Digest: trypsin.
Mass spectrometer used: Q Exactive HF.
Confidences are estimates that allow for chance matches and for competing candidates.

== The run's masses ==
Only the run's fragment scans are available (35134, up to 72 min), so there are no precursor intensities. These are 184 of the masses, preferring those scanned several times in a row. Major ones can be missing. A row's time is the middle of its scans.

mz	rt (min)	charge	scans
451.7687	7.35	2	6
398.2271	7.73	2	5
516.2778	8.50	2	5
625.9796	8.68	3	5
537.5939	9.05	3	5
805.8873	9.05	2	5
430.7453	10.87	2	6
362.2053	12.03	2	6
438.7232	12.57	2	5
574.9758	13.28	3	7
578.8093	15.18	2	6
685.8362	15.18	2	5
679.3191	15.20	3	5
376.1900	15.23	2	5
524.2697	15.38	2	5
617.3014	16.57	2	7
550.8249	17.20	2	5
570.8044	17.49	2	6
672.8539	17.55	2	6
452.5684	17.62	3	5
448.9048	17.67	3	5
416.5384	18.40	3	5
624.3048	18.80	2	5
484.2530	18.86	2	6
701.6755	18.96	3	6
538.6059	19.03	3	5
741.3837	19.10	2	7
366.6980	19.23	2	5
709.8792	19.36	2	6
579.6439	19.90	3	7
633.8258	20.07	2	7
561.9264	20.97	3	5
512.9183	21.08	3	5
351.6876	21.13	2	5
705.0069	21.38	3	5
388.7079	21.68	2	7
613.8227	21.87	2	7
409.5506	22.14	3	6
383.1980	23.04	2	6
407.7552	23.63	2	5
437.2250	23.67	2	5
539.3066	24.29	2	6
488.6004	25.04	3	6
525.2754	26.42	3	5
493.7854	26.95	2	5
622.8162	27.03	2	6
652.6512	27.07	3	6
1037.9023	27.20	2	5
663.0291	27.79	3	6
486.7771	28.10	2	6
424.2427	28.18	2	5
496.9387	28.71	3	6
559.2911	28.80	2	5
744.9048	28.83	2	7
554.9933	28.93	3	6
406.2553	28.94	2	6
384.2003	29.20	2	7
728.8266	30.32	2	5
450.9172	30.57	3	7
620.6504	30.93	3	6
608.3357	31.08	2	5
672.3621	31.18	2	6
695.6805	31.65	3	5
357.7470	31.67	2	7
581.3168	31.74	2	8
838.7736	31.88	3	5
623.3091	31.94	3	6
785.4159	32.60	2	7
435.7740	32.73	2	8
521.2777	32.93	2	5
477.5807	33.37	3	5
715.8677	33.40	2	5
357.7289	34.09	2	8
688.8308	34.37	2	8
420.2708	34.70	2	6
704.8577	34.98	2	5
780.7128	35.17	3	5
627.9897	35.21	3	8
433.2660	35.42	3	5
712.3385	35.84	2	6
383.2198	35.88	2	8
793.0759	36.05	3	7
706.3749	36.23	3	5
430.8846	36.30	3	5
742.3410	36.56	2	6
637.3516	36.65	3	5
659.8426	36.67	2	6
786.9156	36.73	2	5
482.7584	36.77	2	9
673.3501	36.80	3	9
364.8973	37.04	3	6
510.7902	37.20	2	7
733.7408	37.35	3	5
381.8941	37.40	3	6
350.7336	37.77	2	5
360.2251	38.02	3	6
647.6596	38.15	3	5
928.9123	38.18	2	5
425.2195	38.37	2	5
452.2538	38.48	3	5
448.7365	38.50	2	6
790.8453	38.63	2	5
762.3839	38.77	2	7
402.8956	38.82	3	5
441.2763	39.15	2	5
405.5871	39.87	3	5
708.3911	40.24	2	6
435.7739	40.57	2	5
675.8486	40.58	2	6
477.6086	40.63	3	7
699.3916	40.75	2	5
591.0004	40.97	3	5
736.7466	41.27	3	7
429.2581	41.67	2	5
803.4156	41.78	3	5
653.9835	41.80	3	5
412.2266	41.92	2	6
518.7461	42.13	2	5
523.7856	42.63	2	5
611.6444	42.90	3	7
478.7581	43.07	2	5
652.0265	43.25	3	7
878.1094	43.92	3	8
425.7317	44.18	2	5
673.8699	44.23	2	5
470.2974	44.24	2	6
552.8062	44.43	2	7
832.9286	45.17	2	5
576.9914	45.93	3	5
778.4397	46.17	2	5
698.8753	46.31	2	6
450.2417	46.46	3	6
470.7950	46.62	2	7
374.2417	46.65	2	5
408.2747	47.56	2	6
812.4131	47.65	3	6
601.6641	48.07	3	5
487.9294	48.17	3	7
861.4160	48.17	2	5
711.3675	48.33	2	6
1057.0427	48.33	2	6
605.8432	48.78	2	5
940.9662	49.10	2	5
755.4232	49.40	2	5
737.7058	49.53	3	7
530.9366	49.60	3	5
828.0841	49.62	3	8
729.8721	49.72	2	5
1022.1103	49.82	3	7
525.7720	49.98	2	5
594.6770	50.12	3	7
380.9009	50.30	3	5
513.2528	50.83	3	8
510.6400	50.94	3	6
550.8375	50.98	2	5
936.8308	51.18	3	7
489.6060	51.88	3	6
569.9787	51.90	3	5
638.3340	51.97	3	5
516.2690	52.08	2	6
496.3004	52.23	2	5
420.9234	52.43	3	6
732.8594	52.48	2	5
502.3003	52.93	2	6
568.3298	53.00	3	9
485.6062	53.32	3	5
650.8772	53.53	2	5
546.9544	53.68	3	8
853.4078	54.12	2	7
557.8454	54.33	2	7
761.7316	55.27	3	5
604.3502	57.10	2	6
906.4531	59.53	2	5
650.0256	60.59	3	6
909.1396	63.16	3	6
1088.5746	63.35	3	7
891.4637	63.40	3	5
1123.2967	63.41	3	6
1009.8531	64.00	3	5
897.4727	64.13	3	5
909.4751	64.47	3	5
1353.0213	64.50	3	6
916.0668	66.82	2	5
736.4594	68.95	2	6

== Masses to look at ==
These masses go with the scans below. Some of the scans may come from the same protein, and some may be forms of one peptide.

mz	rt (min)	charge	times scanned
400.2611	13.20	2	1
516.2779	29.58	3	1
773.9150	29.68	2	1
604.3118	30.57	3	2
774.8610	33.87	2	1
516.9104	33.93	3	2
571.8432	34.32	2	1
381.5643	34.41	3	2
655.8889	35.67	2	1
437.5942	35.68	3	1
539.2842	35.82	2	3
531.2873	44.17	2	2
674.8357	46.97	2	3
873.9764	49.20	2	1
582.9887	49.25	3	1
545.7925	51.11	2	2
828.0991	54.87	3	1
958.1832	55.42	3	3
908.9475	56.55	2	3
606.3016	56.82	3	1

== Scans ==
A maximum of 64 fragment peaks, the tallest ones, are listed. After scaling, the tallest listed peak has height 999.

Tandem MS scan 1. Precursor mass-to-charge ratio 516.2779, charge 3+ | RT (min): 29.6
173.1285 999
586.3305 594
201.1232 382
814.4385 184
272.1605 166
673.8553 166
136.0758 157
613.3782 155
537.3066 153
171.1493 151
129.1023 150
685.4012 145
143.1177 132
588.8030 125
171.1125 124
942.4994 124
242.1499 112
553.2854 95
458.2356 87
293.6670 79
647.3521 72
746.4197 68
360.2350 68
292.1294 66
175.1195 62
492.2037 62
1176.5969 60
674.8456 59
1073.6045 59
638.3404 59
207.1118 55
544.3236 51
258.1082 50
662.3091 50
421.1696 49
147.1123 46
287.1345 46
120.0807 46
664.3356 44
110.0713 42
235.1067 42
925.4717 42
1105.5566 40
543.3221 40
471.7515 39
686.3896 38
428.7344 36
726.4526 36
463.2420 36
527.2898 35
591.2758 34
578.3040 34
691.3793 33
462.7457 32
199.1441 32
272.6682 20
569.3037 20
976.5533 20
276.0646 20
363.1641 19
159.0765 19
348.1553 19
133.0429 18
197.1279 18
Top candidate: none found

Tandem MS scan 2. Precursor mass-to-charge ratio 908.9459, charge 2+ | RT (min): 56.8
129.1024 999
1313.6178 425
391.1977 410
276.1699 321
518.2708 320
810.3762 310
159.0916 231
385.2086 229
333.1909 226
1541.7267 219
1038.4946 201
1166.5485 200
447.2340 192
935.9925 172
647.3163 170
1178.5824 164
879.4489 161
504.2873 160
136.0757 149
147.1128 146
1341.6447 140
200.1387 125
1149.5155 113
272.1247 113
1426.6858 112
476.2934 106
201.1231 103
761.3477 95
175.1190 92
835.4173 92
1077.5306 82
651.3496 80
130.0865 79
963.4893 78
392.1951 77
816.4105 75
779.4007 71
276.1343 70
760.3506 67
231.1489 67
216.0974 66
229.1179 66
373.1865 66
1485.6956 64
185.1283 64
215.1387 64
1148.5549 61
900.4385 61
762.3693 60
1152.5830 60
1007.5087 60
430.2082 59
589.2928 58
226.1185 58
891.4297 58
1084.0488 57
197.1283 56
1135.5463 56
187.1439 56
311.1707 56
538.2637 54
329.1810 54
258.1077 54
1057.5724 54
Top candidate: FKDIFQEVYEANWK
Chance of being right: 0.99
Identified fragments: 147.1128 (y1 +K), 333.1909 (y2 +W), 447.2340 (y3 +N), 518.2708 (y4 +A), 647.3163 (y5 +E), 810.3762 (y6 +Y), 1038.4946 (y8 +EV), 1166.5485 (y9 +Q), 1313.6178 (y10 +F), 1426.6858 (y11 +I), 1541.7267 (y12 +D), 835.4173 (y13^2 +K), 276.1699 (b2 +FK), 391.1977 (b3 +D), 504.2873 (b4 +I), 651.3496 (b5 +F), 779.4007 (b6 +Q), 1007.5087 (b8 +EV), 129.1024 (y1-H2O), 130.0865 (y1-NH3), 430.2082 (y3-NH3), 1149.5155 (y9-NH3), 373.1865 (b3-H2O), 891.4297 (b7-NH3), 1152.5830 (b9-H2O), 900.4385 (precursor-NH3^2), 201.1231 (int DI-CO), 229.1179 (int DI), 258.1077 (int QE), 276.1343 (int FQ), 136.0757 (imm Y), 159.0916 (imm W)

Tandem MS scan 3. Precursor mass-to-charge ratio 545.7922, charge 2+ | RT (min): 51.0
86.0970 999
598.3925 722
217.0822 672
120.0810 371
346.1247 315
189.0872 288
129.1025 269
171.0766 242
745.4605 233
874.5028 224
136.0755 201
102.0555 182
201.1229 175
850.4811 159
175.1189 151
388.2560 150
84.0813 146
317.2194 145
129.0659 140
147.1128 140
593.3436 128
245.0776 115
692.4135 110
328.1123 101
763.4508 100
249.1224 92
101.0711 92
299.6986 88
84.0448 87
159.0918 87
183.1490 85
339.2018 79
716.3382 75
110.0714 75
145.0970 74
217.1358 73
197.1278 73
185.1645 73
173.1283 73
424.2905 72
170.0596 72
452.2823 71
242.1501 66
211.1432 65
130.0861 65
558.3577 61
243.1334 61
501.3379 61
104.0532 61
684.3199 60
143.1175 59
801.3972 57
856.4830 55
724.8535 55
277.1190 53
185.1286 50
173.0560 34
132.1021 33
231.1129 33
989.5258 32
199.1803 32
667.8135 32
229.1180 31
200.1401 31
Top candidate: TDEFPLAGLK
Chance of being right: 0.99
Identified fragments: 147.1128 (y1 +K), 317.2194 (y3 +GL), 388.2560 (y4 +A), 501.3379 (y5 +L), 598.3925 (y6 +P), 299.6986 (y6^2), 745.4605 (y7 +F), 874.5028 (y8 +E), 989.5258 (y9 +D), 217.0822 (b2 +TD), 346.1247 (b3 +E), 129.1025 (y1-H2O), 130.0861 (y1-NH3), 328.1123 (b3-H2O), 189.0872 (a2), 183.1490 (int PL-CO), 185.1286 (int LA), 211.1432 (int PL), 245.0776 (int DE), 249.1224 (int EF-CO), 277.1190 (int EF), 339.2018 (int PLAG), 84.0448 (imm E-H2O), 84.0813 (imm K-NH3), 86.0970 (imm L/I), 102.0555 (imm E), 120.0810 (imm F)
Probable co-eluting peptide: GALSAVYALAR (2+, m/z 546.31): 129.0659 (b2), 175.1189 (y1), 242.1501 (b3), 593.3436 (y5), 692.4135 (y6), 763.4508 (y7), 850.4811 (y8)

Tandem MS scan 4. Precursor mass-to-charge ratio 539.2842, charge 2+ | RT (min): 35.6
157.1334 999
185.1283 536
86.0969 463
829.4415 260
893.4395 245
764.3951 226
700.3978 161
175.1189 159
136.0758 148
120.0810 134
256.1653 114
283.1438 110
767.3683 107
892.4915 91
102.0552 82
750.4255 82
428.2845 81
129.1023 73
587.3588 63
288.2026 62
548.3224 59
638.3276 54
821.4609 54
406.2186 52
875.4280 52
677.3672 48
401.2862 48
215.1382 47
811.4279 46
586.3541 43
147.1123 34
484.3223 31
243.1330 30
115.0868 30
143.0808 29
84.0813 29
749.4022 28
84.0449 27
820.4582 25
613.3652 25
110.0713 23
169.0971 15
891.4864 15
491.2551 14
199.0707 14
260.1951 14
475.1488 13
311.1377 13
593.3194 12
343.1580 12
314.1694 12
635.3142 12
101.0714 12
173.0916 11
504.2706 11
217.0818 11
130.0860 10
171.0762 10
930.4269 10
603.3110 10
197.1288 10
Top candidate: ALESEM[+15.9949]LLR
Chance of being right: 0.99
Identified fragments: 175.1189 (y1 +R), 288.2026 (y2 +L), 401.2862 (y3 +L), 548.3224 (y4 +M[+15.9949]), 677.3672 (y5 +E), 764.3951 (y6 +S), 893.4395 (y7 +E), 185.1283 (b2 +AL), 314.1694 (b3 +E), 484.3223 (y4-CH4SO), 613.3652 (y5-CH4SO), 700.3978 (y6-CH4SO), 829.4415 (y7-CH4SO), 875.4280 (y7-H2O), 157.1334 (a2), 199.0707 (int ES-H2O), 215.1382 (int LE-CO), 217.0818 (int ES), 243.1330 (int LE), 84.0449 (imm E-H2O), 86.0969 (imm L/I), 102.0552 (imm E)

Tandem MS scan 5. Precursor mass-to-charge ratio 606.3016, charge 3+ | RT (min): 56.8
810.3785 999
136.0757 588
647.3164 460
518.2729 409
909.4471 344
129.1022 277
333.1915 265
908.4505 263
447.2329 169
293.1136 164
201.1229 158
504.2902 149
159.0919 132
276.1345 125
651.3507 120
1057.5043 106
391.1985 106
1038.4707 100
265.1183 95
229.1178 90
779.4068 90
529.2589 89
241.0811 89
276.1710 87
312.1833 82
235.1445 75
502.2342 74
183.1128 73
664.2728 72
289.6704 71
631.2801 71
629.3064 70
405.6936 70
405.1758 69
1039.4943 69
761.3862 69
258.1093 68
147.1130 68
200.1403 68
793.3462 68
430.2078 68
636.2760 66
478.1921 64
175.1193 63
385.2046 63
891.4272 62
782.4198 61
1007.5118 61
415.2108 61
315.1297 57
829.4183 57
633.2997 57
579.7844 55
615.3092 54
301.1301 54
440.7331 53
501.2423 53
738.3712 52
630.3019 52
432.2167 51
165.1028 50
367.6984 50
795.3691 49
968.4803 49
The same neutral mass as scan 2, at another charge and at about the same time. The peaks in common include that scan's b6, b8, y1, y2, y3, y4, y5 and y6.
Top candidate: FKDIFQEVYEANWK
Chance of being right: 0.99
Identified fragments: 147.1130 (y1 +K), 333.1915 (y2 +W), 447.2329 (y3 +N), 518.2729 (y4 +A), 647.3164 (y5 +E), 810.3785 (y6 +Y), 405.6936 (y6^2), 909.4471 (y7 +V), 276.1710 (b2 +FK), 391.1985 (b3 +D), 651.3507 (b5 +IF), 779.4068 (b6 +Q), 908.4505 (b7 +E), 1007.5118 (b8 +V), 129.1022 (y1-H2O), 430.2078 (y3-NH3), 501.2423 (y4-NH3), 629.3064 (y5-H2O), 793.3462 (y6-NH3), 891.4272 (b7-NH3), 201.1229 (int DI-CO), 229.1178 (int DI), 258.1093 (int QE), 265.1183 (int YE-CO), 276.1345 (int FQ), 293.1136 (int YE), 301.1301 (int NW), 315.1297 (int EAN), 405.1758 (int FQE), 478.1921 (int YEAN), 136.0757 (imm Y), 159.0919 (imm W)

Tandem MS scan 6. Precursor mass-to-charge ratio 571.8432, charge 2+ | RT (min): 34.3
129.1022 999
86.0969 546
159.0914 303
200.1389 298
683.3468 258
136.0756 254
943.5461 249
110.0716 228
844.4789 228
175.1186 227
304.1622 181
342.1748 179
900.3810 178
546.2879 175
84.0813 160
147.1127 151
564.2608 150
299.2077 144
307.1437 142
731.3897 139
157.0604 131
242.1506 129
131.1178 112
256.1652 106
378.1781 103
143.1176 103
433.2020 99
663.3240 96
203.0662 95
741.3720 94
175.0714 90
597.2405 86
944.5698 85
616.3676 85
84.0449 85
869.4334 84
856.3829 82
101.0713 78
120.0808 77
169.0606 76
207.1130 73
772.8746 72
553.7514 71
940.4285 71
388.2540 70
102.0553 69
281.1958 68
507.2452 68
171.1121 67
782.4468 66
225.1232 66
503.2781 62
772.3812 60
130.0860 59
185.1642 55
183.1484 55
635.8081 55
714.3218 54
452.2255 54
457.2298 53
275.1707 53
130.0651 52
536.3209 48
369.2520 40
Top candidate: AKVLDIDLQK
Chance of being right: 0.99
Identified fragments: 147.1127 (y1 +K), 275.1707 (y2 +Q), 388.2540 (y3 +L), 503.2781 (y4 +D), 616.3676 (y5 +I), 731.3897 (y6 +D), 844.4789 (y7 +L), 943.5461 (y8 +V), 536.3209 (y9^2 +K), 200.1389 (b2 +AK), 299.2077 (b3 +V), 129.1022 (y1-H2O), 130.0860 (y1-NH3), 281.1958 (b3-H2O), 457.2298 (int LDID), 84.0449 (imm Q-NH3), 84.0813 (imm K-NH3), 86.0969 (imm L/I), 101.0713 (imm Q)

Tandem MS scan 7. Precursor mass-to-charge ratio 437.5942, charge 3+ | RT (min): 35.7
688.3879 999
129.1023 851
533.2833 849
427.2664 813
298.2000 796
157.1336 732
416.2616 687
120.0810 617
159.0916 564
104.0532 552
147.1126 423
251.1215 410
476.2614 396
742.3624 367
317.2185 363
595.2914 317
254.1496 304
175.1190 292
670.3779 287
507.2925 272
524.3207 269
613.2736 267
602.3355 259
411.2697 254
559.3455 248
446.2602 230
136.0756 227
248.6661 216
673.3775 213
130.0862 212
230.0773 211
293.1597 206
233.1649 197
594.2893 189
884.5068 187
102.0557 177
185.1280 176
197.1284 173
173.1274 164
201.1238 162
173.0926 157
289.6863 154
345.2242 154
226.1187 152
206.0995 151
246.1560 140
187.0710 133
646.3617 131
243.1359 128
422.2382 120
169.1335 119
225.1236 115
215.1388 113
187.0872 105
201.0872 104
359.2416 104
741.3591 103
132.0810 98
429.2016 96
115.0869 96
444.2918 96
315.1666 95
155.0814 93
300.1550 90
Top candidate: ALKNPVELEGIK
Chance of being right: 0.99
Identified fragments: 147.1126 (y1 +K), 317.2185 (y3 +GI), 446.2602 (y4 +E), 559.3455 (y5 +L), 688.3879 (y6 +E), 884.5068 (y8 +PV), 185.1280 (b2 +AL), 427.2664 (b4 +KN), 524.3207 (b5 +P), 129.1023 (y1-H2O), 130.0862 (y1-NH3), 670.3779 (y6-H2O), 507.2925 (b5-NH3), 254.1496 (b5-NH3^2), 157.1336 (a2), 300.1550 (int LEG), 429.2016 (int ELEG), 102.0557 (imm E)

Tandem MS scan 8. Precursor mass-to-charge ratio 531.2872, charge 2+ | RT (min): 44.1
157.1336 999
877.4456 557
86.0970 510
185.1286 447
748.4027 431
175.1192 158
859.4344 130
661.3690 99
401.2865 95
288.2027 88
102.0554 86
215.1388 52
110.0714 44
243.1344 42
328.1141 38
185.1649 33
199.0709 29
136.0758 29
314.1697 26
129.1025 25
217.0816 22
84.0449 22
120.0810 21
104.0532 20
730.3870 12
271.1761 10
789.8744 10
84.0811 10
Relative to scan 4, the neutral mass is about 15.99 Da lighter. Recurring here: scan 4's b2, b3, y1, y2 and y3. Moved by the same mass: that scan's y5 to 661.3690, y6 to 748.4027, y7 to 877.4456.
Top candidate: ALESEMLLR
Chance of being right: 0.99
Identified fragments: 175.1192 (y1 +R), 288.2027 (y2 +L), 401.2865 (y3 +L), 661.3690 (y5 +EM), 748.4027 (y6 +S), 877.4456 (y7 +E), 185.1286 (b2 +AL), 314.1697 (b3 +E), 271.1761 (y2-NH3), 730.3870 (y6-H2O), 859.4344 (y7-H2O), 157.1336 (a2), 199.0709 (int ES-H2O), 215.1388 (int LE-CO), 217.0816 (int ES), 243.1344 (int LE), 84.0449 (imm E-H2O), 86.0970 (imm L/I), 102.0554 (imm E), 104.0532 (imm M)

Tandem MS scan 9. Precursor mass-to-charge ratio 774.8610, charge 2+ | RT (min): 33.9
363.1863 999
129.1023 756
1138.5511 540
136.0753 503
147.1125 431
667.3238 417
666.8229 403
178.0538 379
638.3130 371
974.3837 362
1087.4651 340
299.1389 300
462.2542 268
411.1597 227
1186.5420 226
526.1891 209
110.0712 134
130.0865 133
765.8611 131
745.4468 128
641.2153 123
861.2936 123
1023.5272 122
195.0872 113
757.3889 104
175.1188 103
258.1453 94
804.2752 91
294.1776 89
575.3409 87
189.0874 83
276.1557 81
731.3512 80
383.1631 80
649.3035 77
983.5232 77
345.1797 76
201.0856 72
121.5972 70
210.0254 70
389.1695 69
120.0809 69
Top candidate: SEGHDDYGLLVSEK
Chance of being right: 0.99
Identified fragments: 147.1125 (y1 +K), 276.1557 (y2 +E), 363.1863 (y3 +S), 462.2542 (y4 +V), 575.3409 (y5 +L), 745.4468 (y7 +GL), 1023.5272 (y9 +DY), 1138.5511 (y10 +D), 638.3130 (y11^2 +H), 666.8229 (y12^2 +G), 731.3512 (y13^2 +E), 411.1597 (b4), 526.1891 (b5 +D), 641.2153 (b6 +D), 804.2752 (b7 +Y), 861.2936 (b8 +G), 974.3837 (b9 +L), 1087.4651 (b10 +L), 1186.5420 (b11 +V), 129.1023 (y1-H2O), 130.0865 (y1-NH3), 258.1453 (y2-H2O), 345.1797 (y3-H2O), 189.0874 (a2), 765.8611 (precursor-H2O^2), 195.0872 (int GH), 110.0712 (imm H), 136.0753 (imm Y), 667.3238 (y12^2+i)

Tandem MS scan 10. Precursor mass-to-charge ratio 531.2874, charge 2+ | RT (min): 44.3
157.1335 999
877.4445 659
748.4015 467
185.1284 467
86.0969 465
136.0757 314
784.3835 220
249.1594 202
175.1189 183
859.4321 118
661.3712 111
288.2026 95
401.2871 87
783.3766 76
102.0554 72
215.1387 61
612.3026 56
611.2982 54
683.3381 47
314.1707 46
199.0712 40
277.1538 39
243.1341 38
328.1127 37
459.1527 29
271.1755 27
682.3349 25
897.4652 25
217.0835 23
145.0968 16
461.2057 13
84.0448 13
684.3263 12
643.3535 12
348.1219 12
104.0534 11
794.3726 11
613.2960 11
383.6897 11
The same precursor as scan 8 and at about the same time. The peaks in common include scan 8's b2, b3, y1, y2, y3, y5, y6 and y7.
Top candidate: ALESEMLLR
Chance of being right: 0.99
Identified fragments: 175.1189 (y1 +R), 288.2026 (y2 +L), 401.2871 (y3 +L), 661.3712 (y5 +EM), 748.4015 (y6 +S), 877.4445 (y7 +E), 185.1284 (b2 +AL), 314.1707 (b3 +E), 271.1755 (y2-NH3), 643.3535 (y5-H2O), 859.4321 (y7-H2O), 157.1335 (a2), 199.0712 (int ES-H2O), 215.1387 (int LE-CO), 217.0835 (int ES), 243.1341 (int LE), 348.1219 (int SEM), 461.2057 (int SEML), 84.0448 (imm E-H2O), 86.0969 (imm L/I), 102.0554 (imm E), 104.0534 (imm M)

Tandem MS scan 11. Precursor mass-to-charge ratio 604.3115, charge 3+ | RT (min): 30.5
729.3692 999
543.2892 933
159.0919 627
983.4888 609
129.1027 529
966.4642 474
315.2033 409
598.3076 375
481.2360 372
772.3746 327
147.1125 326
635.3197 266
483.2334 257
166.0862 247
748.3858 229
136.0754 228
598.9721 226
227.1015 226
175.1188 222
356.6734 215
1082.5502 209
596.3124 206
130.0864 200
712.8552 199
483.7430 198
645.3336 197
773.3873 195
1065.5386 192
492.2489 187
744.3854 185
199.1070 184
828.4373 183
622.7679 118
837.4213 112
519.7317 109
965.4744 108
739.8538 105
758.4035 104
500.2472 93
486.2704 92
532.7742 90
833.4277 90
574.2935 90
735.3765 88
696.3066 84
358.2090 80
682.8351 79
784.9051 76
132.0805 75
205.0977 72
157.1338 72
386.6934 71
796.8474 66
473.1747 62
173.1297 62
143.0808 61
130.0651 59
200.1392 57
Top candidate: QNTRIPSGEVWGGNPAK
Chance of being right: 0.90
Identified fragments: 147.1125 (y1 +K), 315.2033 (y3 +PA), 486.2704 (y5 +GN), 543.2892 (y6 +G), 729.3692 (y7 +W), 828.4373 (y8 +V), 784.9051 (y15^2), 983.4888 (b9), 492.2489 (b9^2), 1082.5502 (b10 +V), 129.1027 (y1-H2O), 130.0864 (y1-NH3), 200.1392 (y2-H2O), 356.6734 (y7-NH3^2), 833.4277 (y16-NH3^2), 483.2334 (b4-NH3), 596.3124 (b5-NH3), 837.4213 (b8-NH3), 965.4744 (b9-H2O), 966.4642 (b9-NH3), 1065.5386 (b10-NH3), 532.7742 (b10-H2O^2), 682.8351 (b13-H2O^2), 739.8538 (b14-H2O^2), 598.3076 (precursor-H2O^3), 159.0919 (imm W)

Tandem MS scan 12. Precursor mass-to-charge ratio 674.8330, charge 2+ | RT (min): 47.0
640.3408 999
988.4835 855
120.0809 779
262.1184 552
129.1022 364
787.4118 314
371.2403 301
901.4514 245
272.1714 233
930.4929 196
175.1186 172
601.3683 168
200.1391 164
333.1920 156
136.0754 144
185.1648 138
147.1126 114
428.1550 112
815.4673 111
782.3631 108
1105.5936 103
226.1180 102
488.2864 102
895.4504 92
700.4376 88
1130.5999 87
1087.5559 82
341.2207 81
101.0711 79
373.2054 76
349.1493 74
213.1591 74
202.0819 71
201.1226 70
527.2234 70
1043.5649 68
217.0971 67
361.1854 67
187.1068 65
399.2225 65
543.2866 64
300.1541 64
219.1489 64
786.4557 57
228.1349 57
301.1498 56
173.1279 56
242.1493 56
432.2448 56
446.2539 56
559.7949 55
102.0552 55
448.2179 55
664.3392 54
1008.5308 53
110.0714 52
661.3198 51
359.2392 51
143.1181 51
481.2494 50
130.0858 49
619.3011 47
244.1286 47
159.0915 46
Top candidate: GGFVSNFPGDVPR
Chance of being right: 0.99
Identified fragments: 175.1186 (y1 +R), 272.1714 (y2 +P), 371.2403 (y3 +V), 543.2866 (y5 +GD), 640.3408 (y6 +P), 787.4118 (y7 +F), 901.4514 (y8 +N), 988.4835 (y9 +S), 1087.5559 (y10 +V), 262.1184 (b3 +GGF), 361.1854 (b4 +V), 448.2179 (b5 +S), 333.1920 (a4), 187.1068 (int VS), 202.0819 (int SN), 301.1498 (int VSN), 349.1493 (int SNF), 120.0809 (imm F)

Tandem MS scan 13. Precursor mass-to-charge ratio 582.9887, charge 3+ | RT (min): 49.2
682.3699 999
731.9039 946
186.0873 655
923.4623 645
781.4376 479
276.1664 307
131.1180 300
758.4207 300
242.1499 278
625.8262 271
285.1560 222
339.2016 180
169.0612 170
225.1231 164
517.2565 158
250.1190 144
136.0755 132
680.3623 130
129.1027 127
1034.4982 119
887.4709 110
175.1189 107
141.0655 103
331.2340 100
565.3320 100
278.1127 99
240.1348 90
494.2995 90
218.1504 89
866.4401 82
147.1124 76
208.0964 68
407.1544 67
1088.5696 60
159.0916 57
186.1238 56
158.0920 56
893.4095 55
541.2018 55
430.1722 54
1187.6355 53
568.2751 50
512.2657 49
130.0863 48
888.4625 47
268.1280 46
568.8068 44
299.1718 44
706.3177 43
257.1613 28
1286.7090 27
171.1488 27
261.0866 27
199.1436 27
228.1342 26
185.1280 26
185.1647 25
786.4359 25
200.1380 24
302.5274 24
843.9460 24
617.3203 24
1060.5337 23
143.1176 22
Top candidate: ANVVINLIGREYETR
Chance of being right: 0.99
Identified fragments: 175.1189 (y1 +R), 276.1664 (y2 +T), 568.2751 (y4 +YE), 512.2657 (y8^2), 568.8068 (y9^2 +L), 625.8262 (y10^2 +N), 682.3699 (y11^2 +I), 731.9039 (y12^2 +V), 781.4376 (y13^2 +V), 186.0873 (b2 +AN), 285.1560 (b3 +V), 893.4095 (y7-NH3), 617.3203 (y10-NH3^2), 169.0612 (b2-NH3), 268.1280 (b3-NH3), 158.0920 (a2), 257.1613 (a3), 171.1488 (int VV-CO), 199.1436 (int VV), 200.1380 (int IN-CO), 228.1342 (int IN), 136.0755 (imm Y)

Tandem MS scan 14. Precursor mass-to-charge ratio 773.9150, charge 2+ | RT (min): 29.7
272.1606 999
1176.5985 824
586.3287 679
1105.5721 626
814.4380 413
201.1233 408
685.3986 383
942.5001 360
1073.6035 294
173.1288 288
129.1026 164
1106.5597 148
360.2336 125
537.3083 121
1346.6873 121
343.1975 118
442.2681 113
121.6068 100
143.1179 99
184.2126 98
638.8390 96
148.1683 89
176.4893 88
Top candidate: not identified

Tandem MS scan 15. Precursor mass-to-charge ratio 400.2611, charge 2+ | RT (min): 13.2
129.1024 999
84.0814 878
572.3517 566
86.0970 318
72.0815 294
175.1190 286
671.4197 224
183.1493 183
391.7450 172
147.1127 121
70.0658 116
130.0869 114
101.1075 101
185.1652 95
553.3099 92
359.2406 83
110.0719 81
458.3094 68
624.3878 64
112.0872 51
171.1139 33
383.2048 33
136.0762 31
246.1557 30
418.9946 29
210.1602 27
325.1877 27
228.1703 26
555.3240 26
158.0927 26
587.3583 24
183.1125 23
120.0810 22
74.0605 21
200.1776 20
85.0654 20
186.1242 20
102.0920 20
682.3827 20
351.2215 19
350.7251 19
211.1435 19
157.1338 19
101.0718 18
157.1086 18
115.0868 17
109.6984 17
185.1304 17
Top candidate: KVNVLAR
Chance of being right: 0.99
Identified fragments: 175.1190 (y1 +R), 246.1557 (y2 +A), 359.2406 (y3 +L), 458.3094 (y4 +V), 572.3517 (y5 +N), 671.4197 (y6 +V), 228.1703 (b2 +KV), 157.1086 (y1-H2O), 158.0927 (y1-NH3), 555.3240 (y5-NH3), 210.1602 (b2-H2O), 211.1435 (b2-NH3), 325.1877 (b3-NH3), 101.1075 (a1), 200.1776 (a2), 391.7450 (precursor-NH3^2), 157.1338 (int LA-CO), 185.1304 (int LA), 72.0815 (imm V), 84.0814 (imm K-NH3), 86.0970 (imm L/I), 112.0872 (imm R-NH3)

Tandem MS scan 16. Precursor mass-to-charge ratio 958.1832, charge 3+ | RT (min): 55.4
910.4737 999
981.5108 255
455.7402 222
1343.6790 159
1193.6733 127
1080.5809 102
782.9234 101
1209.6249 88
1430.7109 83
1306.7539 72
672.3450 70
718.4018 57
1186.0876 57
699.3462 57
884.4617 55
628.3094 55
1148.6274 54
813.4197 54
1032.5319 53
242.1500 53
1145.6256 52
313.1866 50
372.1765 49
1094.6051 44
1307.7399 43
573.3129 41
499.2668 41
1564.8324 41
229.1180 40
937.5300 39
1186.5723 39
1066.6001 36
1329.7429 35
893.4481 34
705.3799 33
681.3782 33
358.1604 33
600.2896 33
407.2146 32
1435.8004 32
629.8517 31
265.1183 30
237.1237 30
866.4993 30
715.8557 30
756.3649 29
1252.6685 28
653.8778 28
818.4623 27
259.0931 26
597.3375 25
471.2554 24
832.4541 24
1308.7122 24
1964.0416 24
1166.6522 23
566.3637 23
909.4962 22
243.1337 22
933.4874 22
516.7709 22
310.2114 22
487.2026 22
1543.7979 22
Top candidate: AAVAWEAGKPLVIEEVEVAPPQANEVR
Chance of being right: 0.99
Identified fragments: 813.4197 (y7), 407.2146 (y7^2), 910.4737 (y8 +P), 455.7402 (y8^2), 1080.5809 (y10 +VA), 1209.6249 (y11 +E), 242.1500 (b3 +AAV), 313.1866 (b4 +A), 499.2668 (b5 +W), 628.3094 (b6 +E), 699.3462 (b7 +A), 756.3649 (b8 +G), 884.4617 (b9 +K), 981.5108 (b10 +P), 1094.6051 (b11 +L), 1193.6733 (b12 +V), 597.3375 (b12^2), 1306.7539 (b13 +I), 653.8778 (b13^2), 1435.8004 (b14 +E), 718.4018 (b14^2), 1564.8324 (b15 +E), 782.9234 (b15^2), 832.4541 (b16^2 +V), 893.4481 (y8-NH3), 1066.6001 (a11), 229.1180 (int EV), 243.1337 (int IE), 259.0931 (int EE), 310.2114 (int PLV), 358.1604 (int EEV), 372.1765 (int IEE), 487.2026 (int EEVE), 681.3782 (int PLVIEE)

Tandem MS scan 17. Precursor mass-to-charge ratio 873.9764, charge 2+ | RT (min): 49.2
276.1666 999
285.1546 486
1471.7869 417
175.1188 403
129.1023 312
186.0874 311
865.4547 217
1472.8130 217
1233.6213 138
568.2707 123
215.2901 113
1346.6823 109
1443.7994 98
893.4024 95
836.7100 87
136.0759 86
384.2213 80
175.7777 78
The same neutral mass as scan 13, in a different charge state and at about the same time. Recurring here: scan 13's b2, b3, y1, y2 and y4.
Top candidate: ANVVINLIGREYETR
Chance of being right: 0.90
Identified fragments: 175.1188 (y1 +R), 276.1666 (y2 +T), 568.2707 (y4 +YE), 186.0874 (b2 +AN), 285.1546 (b3 +V), 384.2213 (b4 +V), 1471.7869 (b13), 893.4024 (y7-NH3), 1233.6213 (y10-NH3), 1443.7994 (a13), 865.4547 (precursor-NH3^2), 136.0759 (imm Y)

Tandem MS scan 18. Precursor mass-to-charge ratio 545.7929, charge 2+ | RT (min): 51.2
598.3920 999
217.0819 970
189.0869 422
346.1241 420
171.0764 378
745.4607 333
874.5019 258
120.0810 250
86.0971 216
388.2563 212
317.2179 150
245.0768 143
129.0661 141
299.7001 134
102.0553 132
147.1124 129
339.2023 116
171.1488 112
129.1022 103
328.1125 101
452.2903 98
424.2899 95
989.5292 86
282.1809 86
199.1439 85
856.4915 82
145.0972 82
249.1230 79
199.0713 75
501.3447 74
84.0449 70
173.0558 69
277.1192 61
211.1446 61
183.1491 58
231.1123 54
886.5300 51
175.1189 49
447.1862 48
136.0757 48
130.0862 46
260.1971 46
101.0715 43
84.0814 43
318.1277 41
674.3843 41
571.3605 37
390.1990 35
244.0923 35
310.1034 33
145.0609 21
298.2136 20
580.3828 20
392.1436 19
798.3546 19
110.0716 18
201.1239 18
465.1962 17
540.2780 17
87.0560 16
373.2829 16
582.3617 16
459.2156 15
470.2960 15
Same precursor as scan 3 and at about the same time. Shared peaks include scan 3's y3, y4, y5, y6, y6^2, y7, y8 and y9.
Top candidate: TDEFPLAGLK
Chance of being right: 0.99
Identified fragments: 147.1124 (y1 +K), 260.1971 (y2 +L), 317.2179 (y3 +G), 388.2563 (y4 +A), 501.3447 (y5 +L), 598.3920 (y6 +P), 299.7001 (y6^2), 745.4607 (y7 +F), 874.5019 (y8 +E), 989.5292 (y9 +D), 217.0819 (b2 +TD), 346.1241 (b3 +E), 129.1022 (y1-H2O), 130.0862 (y1-NH3), 856.4915 (y8-H2O), 199.0713 (b2-H2O), 328.1125 (b3-H2O), 189.0869 (a2), 318.1277 (a3), 101.0715 (int AG-CO), 129.0661 (int AG), 183.1491 (int PL-CO), 211.1446 (int PL), 245.0768 (int DE), 249.1230 (int EF-CO), 277.1192 (int EF), 282.1809 (int PLA), 339.2023 (int PLAG), 392.1436 (int DEF), 452.2903 (int PLAGL), 84.0449 (imm E-H2O), 84.0814 (imm K-NH3), 86.0971 (imm L/I), 102.0553 (imm E), 120.0810 (imm F)

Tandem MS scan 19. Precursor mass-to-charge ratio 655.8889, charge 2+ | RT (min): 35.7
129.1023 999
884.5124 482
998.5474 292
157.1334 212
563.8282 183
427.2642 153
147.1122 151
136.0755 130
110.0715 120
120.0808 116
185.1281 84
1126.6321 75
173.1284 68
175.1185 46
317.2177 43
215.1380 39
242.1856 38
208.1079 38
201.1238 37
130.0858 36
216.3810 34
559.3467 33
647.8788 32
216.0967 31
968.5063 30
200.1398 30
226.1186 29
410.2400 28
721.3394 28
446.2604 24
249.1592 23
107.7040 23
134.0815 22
The same neutral mass as scan 7, at another charge and at about the same time. Recurring here: scan 7's b2, b4, y1, y3, y4, y5 and y8.
Top candidate: ALKNPVELEGIK
Chance of being right: 0.99
Identified fragments: 147.1122 (y1 +K), 317.2177 (y3 +GI), 446.2604 (y4 +E), 559.3467 (y5 +L), 884.5124 (y8 +PVE), 998.5474 (y9 +N), 1126.6321 (y10 +K), 563.8282 (y10^2), 185.1281 (b2 +AL), 427.2642 (b4 +KN), 129.1023 (y1-H2O), 130.0858 (y1-NH3), 242.1856 (y2-H2O), 410.2400 (b4-NH3), 157.1334 (a2)

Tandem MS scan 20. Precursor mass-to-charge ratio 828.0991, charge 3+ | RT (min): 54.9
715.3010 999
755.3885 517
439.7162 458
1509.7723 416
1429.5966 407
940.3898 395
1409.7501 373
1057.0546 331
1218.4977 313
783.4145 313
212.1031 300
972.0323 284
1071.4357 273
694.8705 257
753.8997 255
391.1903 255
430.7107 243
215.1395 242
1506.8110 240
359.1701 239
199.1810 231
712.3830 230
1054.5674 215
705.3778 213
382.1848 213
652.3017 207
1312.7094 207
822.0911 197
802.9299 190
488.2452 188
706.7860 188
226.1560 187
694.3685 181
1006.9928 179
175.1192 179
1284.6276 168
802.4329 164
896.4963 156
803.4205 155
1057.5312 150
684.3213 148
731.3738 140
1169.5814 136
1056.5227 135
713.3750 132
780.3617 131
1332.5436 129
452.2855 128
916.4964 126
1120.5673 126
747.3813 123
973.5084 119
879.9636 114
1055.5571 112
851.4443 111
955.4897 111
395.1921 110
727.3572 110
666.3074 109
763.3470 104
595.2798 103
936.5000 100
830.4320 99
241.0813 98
Top candidate: EIKVEC[+57.0215]TIPKDDGTLASFVGFR
Chance of being right: 0.90
Identified fragments: 175.1192 (y1 +R), 712.3830 (y6), 783.4145 (y7 +A), 896.4963 (y8 +L), 1054.5674 (y10 +GT), 1169.5814 (y11 +D), 1284.6276 (y12 +D), 1509.7723 (y14 +PK), 755.3885 (y14^2), 1006.9928 (y18^2), 1056.5227 (y19^2 +V), 1120.5673 (y20^2 +K), 747.3813 (y20^3), 430.7107 (b7^2), 973.5084 (b8 +I), 694.3685 (y6-H2O), 802.9299 (y15-H2O^2), 803.4205 (y15-NH3^2), 452.2855 (b4-H2O), 955.4897 (b8-H2O), 215.1395 (a2), 822.0911 (precursor-H2O^3)

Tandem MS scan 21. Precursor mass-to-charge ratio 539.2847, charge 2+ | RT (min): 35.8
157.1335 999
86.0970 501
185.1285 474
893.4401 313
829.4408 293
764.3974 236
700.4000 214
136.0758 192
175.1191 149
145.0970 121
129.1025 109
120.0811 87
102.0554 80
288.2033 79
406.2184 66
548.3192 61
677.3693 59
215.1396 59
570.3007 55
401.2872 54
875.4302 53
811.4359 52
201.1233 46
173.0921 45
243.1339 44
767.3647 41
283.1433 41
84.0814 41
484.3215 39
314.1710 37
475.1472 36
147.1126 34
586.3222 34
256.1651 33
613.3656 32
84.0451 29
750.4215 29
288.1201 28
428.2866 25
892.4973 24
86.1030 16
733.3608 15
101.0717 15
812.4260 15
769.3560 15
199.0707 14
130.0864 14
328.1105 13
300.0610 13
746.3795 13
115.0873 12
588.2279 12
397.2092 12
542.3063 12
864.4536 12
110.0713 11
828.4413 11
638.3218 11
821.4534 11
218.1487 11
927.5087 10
Same precursor as scan 4 and at about the same time. The peaks in common include scan 4's b3, y1, y2, y3, y4, y5, y6 and y7.
Top candidate: ALESEM[+15.9949]LLR
Chance of being right: 0.99
Identified fragments: 175.1191 (y1 +R), 288.2033 (y2 +L), 401.2872 (y3 +L), 548.3192 (y4 +M[+15.9949]), 677.3693 (y5 +E), 764.3974 (y6 +S), 893.4401 (y7 +E), 185.1285 (b2 +AL), 314.1710 (b3 +E), 484.3215 (y4-CH4SO), 613.3656 (y5-CH4SO), 700.4000 (y6-CH4SO), 746.3795 (y6-H2O), 829.4408 (y7-CH4SO), 875.4302 (y7-H2O), 157.1335 (a2), 215.1396 (int LE-CO), 243.1339 (int LE), 84.0451 (imm E-H2O), 86.0970 (imm L/I), 102.0554 (imm E)

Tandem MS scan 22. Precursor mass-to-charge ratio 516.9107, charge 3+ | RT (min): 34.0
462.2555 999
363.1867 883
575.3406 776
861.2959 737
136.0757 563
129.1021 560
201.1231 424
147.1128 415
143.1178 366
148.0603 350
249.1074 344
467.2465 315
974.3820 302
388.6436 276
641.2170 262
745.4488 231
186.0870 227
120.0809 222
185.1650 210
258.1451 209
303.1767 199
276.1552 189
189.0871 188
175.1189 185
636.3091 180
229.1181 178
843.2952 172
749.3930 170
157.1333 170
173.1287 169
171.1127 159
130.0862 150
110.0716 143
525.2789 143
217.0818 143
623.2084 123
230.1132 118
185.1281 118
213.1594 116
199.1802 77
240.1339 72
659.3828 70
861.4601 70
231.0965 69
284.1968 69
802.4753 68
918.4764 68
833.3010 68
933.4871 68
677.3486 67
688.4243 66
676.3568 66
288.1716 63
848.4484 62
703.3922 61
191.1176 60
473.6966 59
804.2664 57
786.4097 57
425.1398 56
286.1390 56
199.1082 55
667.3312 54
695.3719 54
Same neutral mass as scan 9, at another charge and at about the same time. Recurring here: scan 9's b8, b9, y1, y2, y3, y4, y5 and y7.
Top candidate: SEGHDDYGLLVSEK
Chance of being right: 0.99
Identified fragments: 147.1128 (y1 +K), 276.1552 (y2 +E), 363.1867 (y3 +S), 462.2555 (y4 +V), 575.3406 (y5 +L), 288.1716 (y5^2), 688.4243 (y6 +L), 745.4488 (y7 +G), 217.0818 (b2 +SE), 641.2170 (b6), 861.2959 (b8 +YG), 974.3820 (b9 +L), 129.1021 (y1-H2O), 130.0862 (y1-NH3), 258.1451 (y2-H2O), 623.2084 (b6-H2O), 843.2952 (b8-H2O), 189.0871 (a2), 833.3010 (a8), 143.1178 (int GL-CO), 171.1127 (int GL), 185.1650 (int LV-CO), 213.1594 (int LV), 284.1968 (int GLL), 425.1398 (int GHDD), 110.0716 (imm H), 136.0757 (imm Y)

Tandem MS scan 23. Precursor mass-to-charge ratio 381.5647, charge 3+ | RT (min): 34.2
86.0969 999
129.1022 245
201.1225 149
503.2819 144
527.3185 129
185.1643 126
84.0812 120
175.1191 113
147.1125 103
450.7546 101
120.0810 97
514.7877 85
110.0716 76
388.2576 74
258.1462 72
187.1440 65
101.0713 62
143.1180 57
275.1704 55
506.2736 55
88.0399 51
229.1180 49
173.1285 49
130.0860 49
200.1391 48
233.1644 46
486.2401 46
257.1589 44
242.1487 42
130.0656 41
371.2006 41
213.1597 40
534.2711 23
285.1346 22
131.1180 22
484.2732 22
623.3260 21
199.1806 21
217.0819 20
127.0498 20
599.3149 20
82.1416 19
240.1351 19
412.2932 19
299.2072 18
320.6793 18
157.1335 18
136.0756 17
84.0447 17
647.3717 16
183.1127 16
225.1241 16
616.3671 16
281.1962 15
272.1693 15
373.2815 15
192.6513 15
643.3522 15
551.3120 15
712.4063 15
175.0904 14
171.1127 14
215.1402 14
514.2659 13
Same neutral mass as scan 6, at another charge and at about the same time. The peaks in common include scan 6's b2, b3, y1, y2, y3, y4 and y5.
Top candidate: AKVLDIDLQK
Chance of being right: 0.99
Identified fragments: 147.1125 (y1 +K), 275.1704 (y2 +Q), 388.2576 (y3 +L), 503.2819 (y4 +D), 616.3671 (y5 +I), 200.1391 (b2 +AK), 299.2072 (b3 +V), 412.2932 (b4 +L), 527.3185 (b5 +D), 129.1022 (y1-H2O), 130.0860 (y1-NH3), 257.1589 (y2-H2O), 258.1462 (y2-NH3), 183.1127 (b2-NH3), 281.1962 (b3-H2O), 185.1643 (int VL-CO), 201.1225 (int LD-CO), 213.1597 (int VL), 229.1180 (int LD), 242.1487 (int LQ), 84.0447 (imm Q-NH3), 84.0812 (imm K-NH3), 86.0969 (imm L/I), 88.0399 (imm D), 101.0713 (imm Q)

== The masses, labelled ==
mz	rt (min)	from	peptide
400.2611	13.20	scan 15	KVNVLAR
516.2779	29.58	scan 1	unknown
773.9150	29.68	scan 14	unknown
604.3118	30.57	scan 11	QNTRIPSGEVWGGNPAK
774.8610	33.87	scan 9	SEGHDDYGLLVSEK
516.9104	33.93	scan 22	SEGHDDYGLLVSEK
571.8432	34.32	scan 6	AKVLDIDLQK
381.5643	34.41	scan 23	AKVLDIDLQK
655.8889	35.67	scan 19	ALKNPVELEGIK
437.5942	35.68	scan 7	ALKNPVELEGIK
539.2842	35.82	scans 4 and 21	ALESEM[+15.9949]LLR
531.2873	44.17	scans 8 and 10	ALESEMLLR
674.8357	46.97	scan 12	GGFVSNFPGDVPR
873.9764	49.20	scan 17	ANVVINLIGREYETR
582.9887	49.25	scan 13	ANVVINLIGREYETR
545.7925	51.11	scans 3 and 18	TDEFPLAGLK
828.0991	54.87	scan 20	EIKVEC[+57.0215]TIPKDDGTLASFVGFR
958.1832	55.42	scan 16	AAVAWEAGKPLVIEEVEVAPPQANEVR
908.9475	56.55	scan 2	FKDIFQEVYEANWK
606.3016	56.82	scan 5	FKDIFQEVYEANWK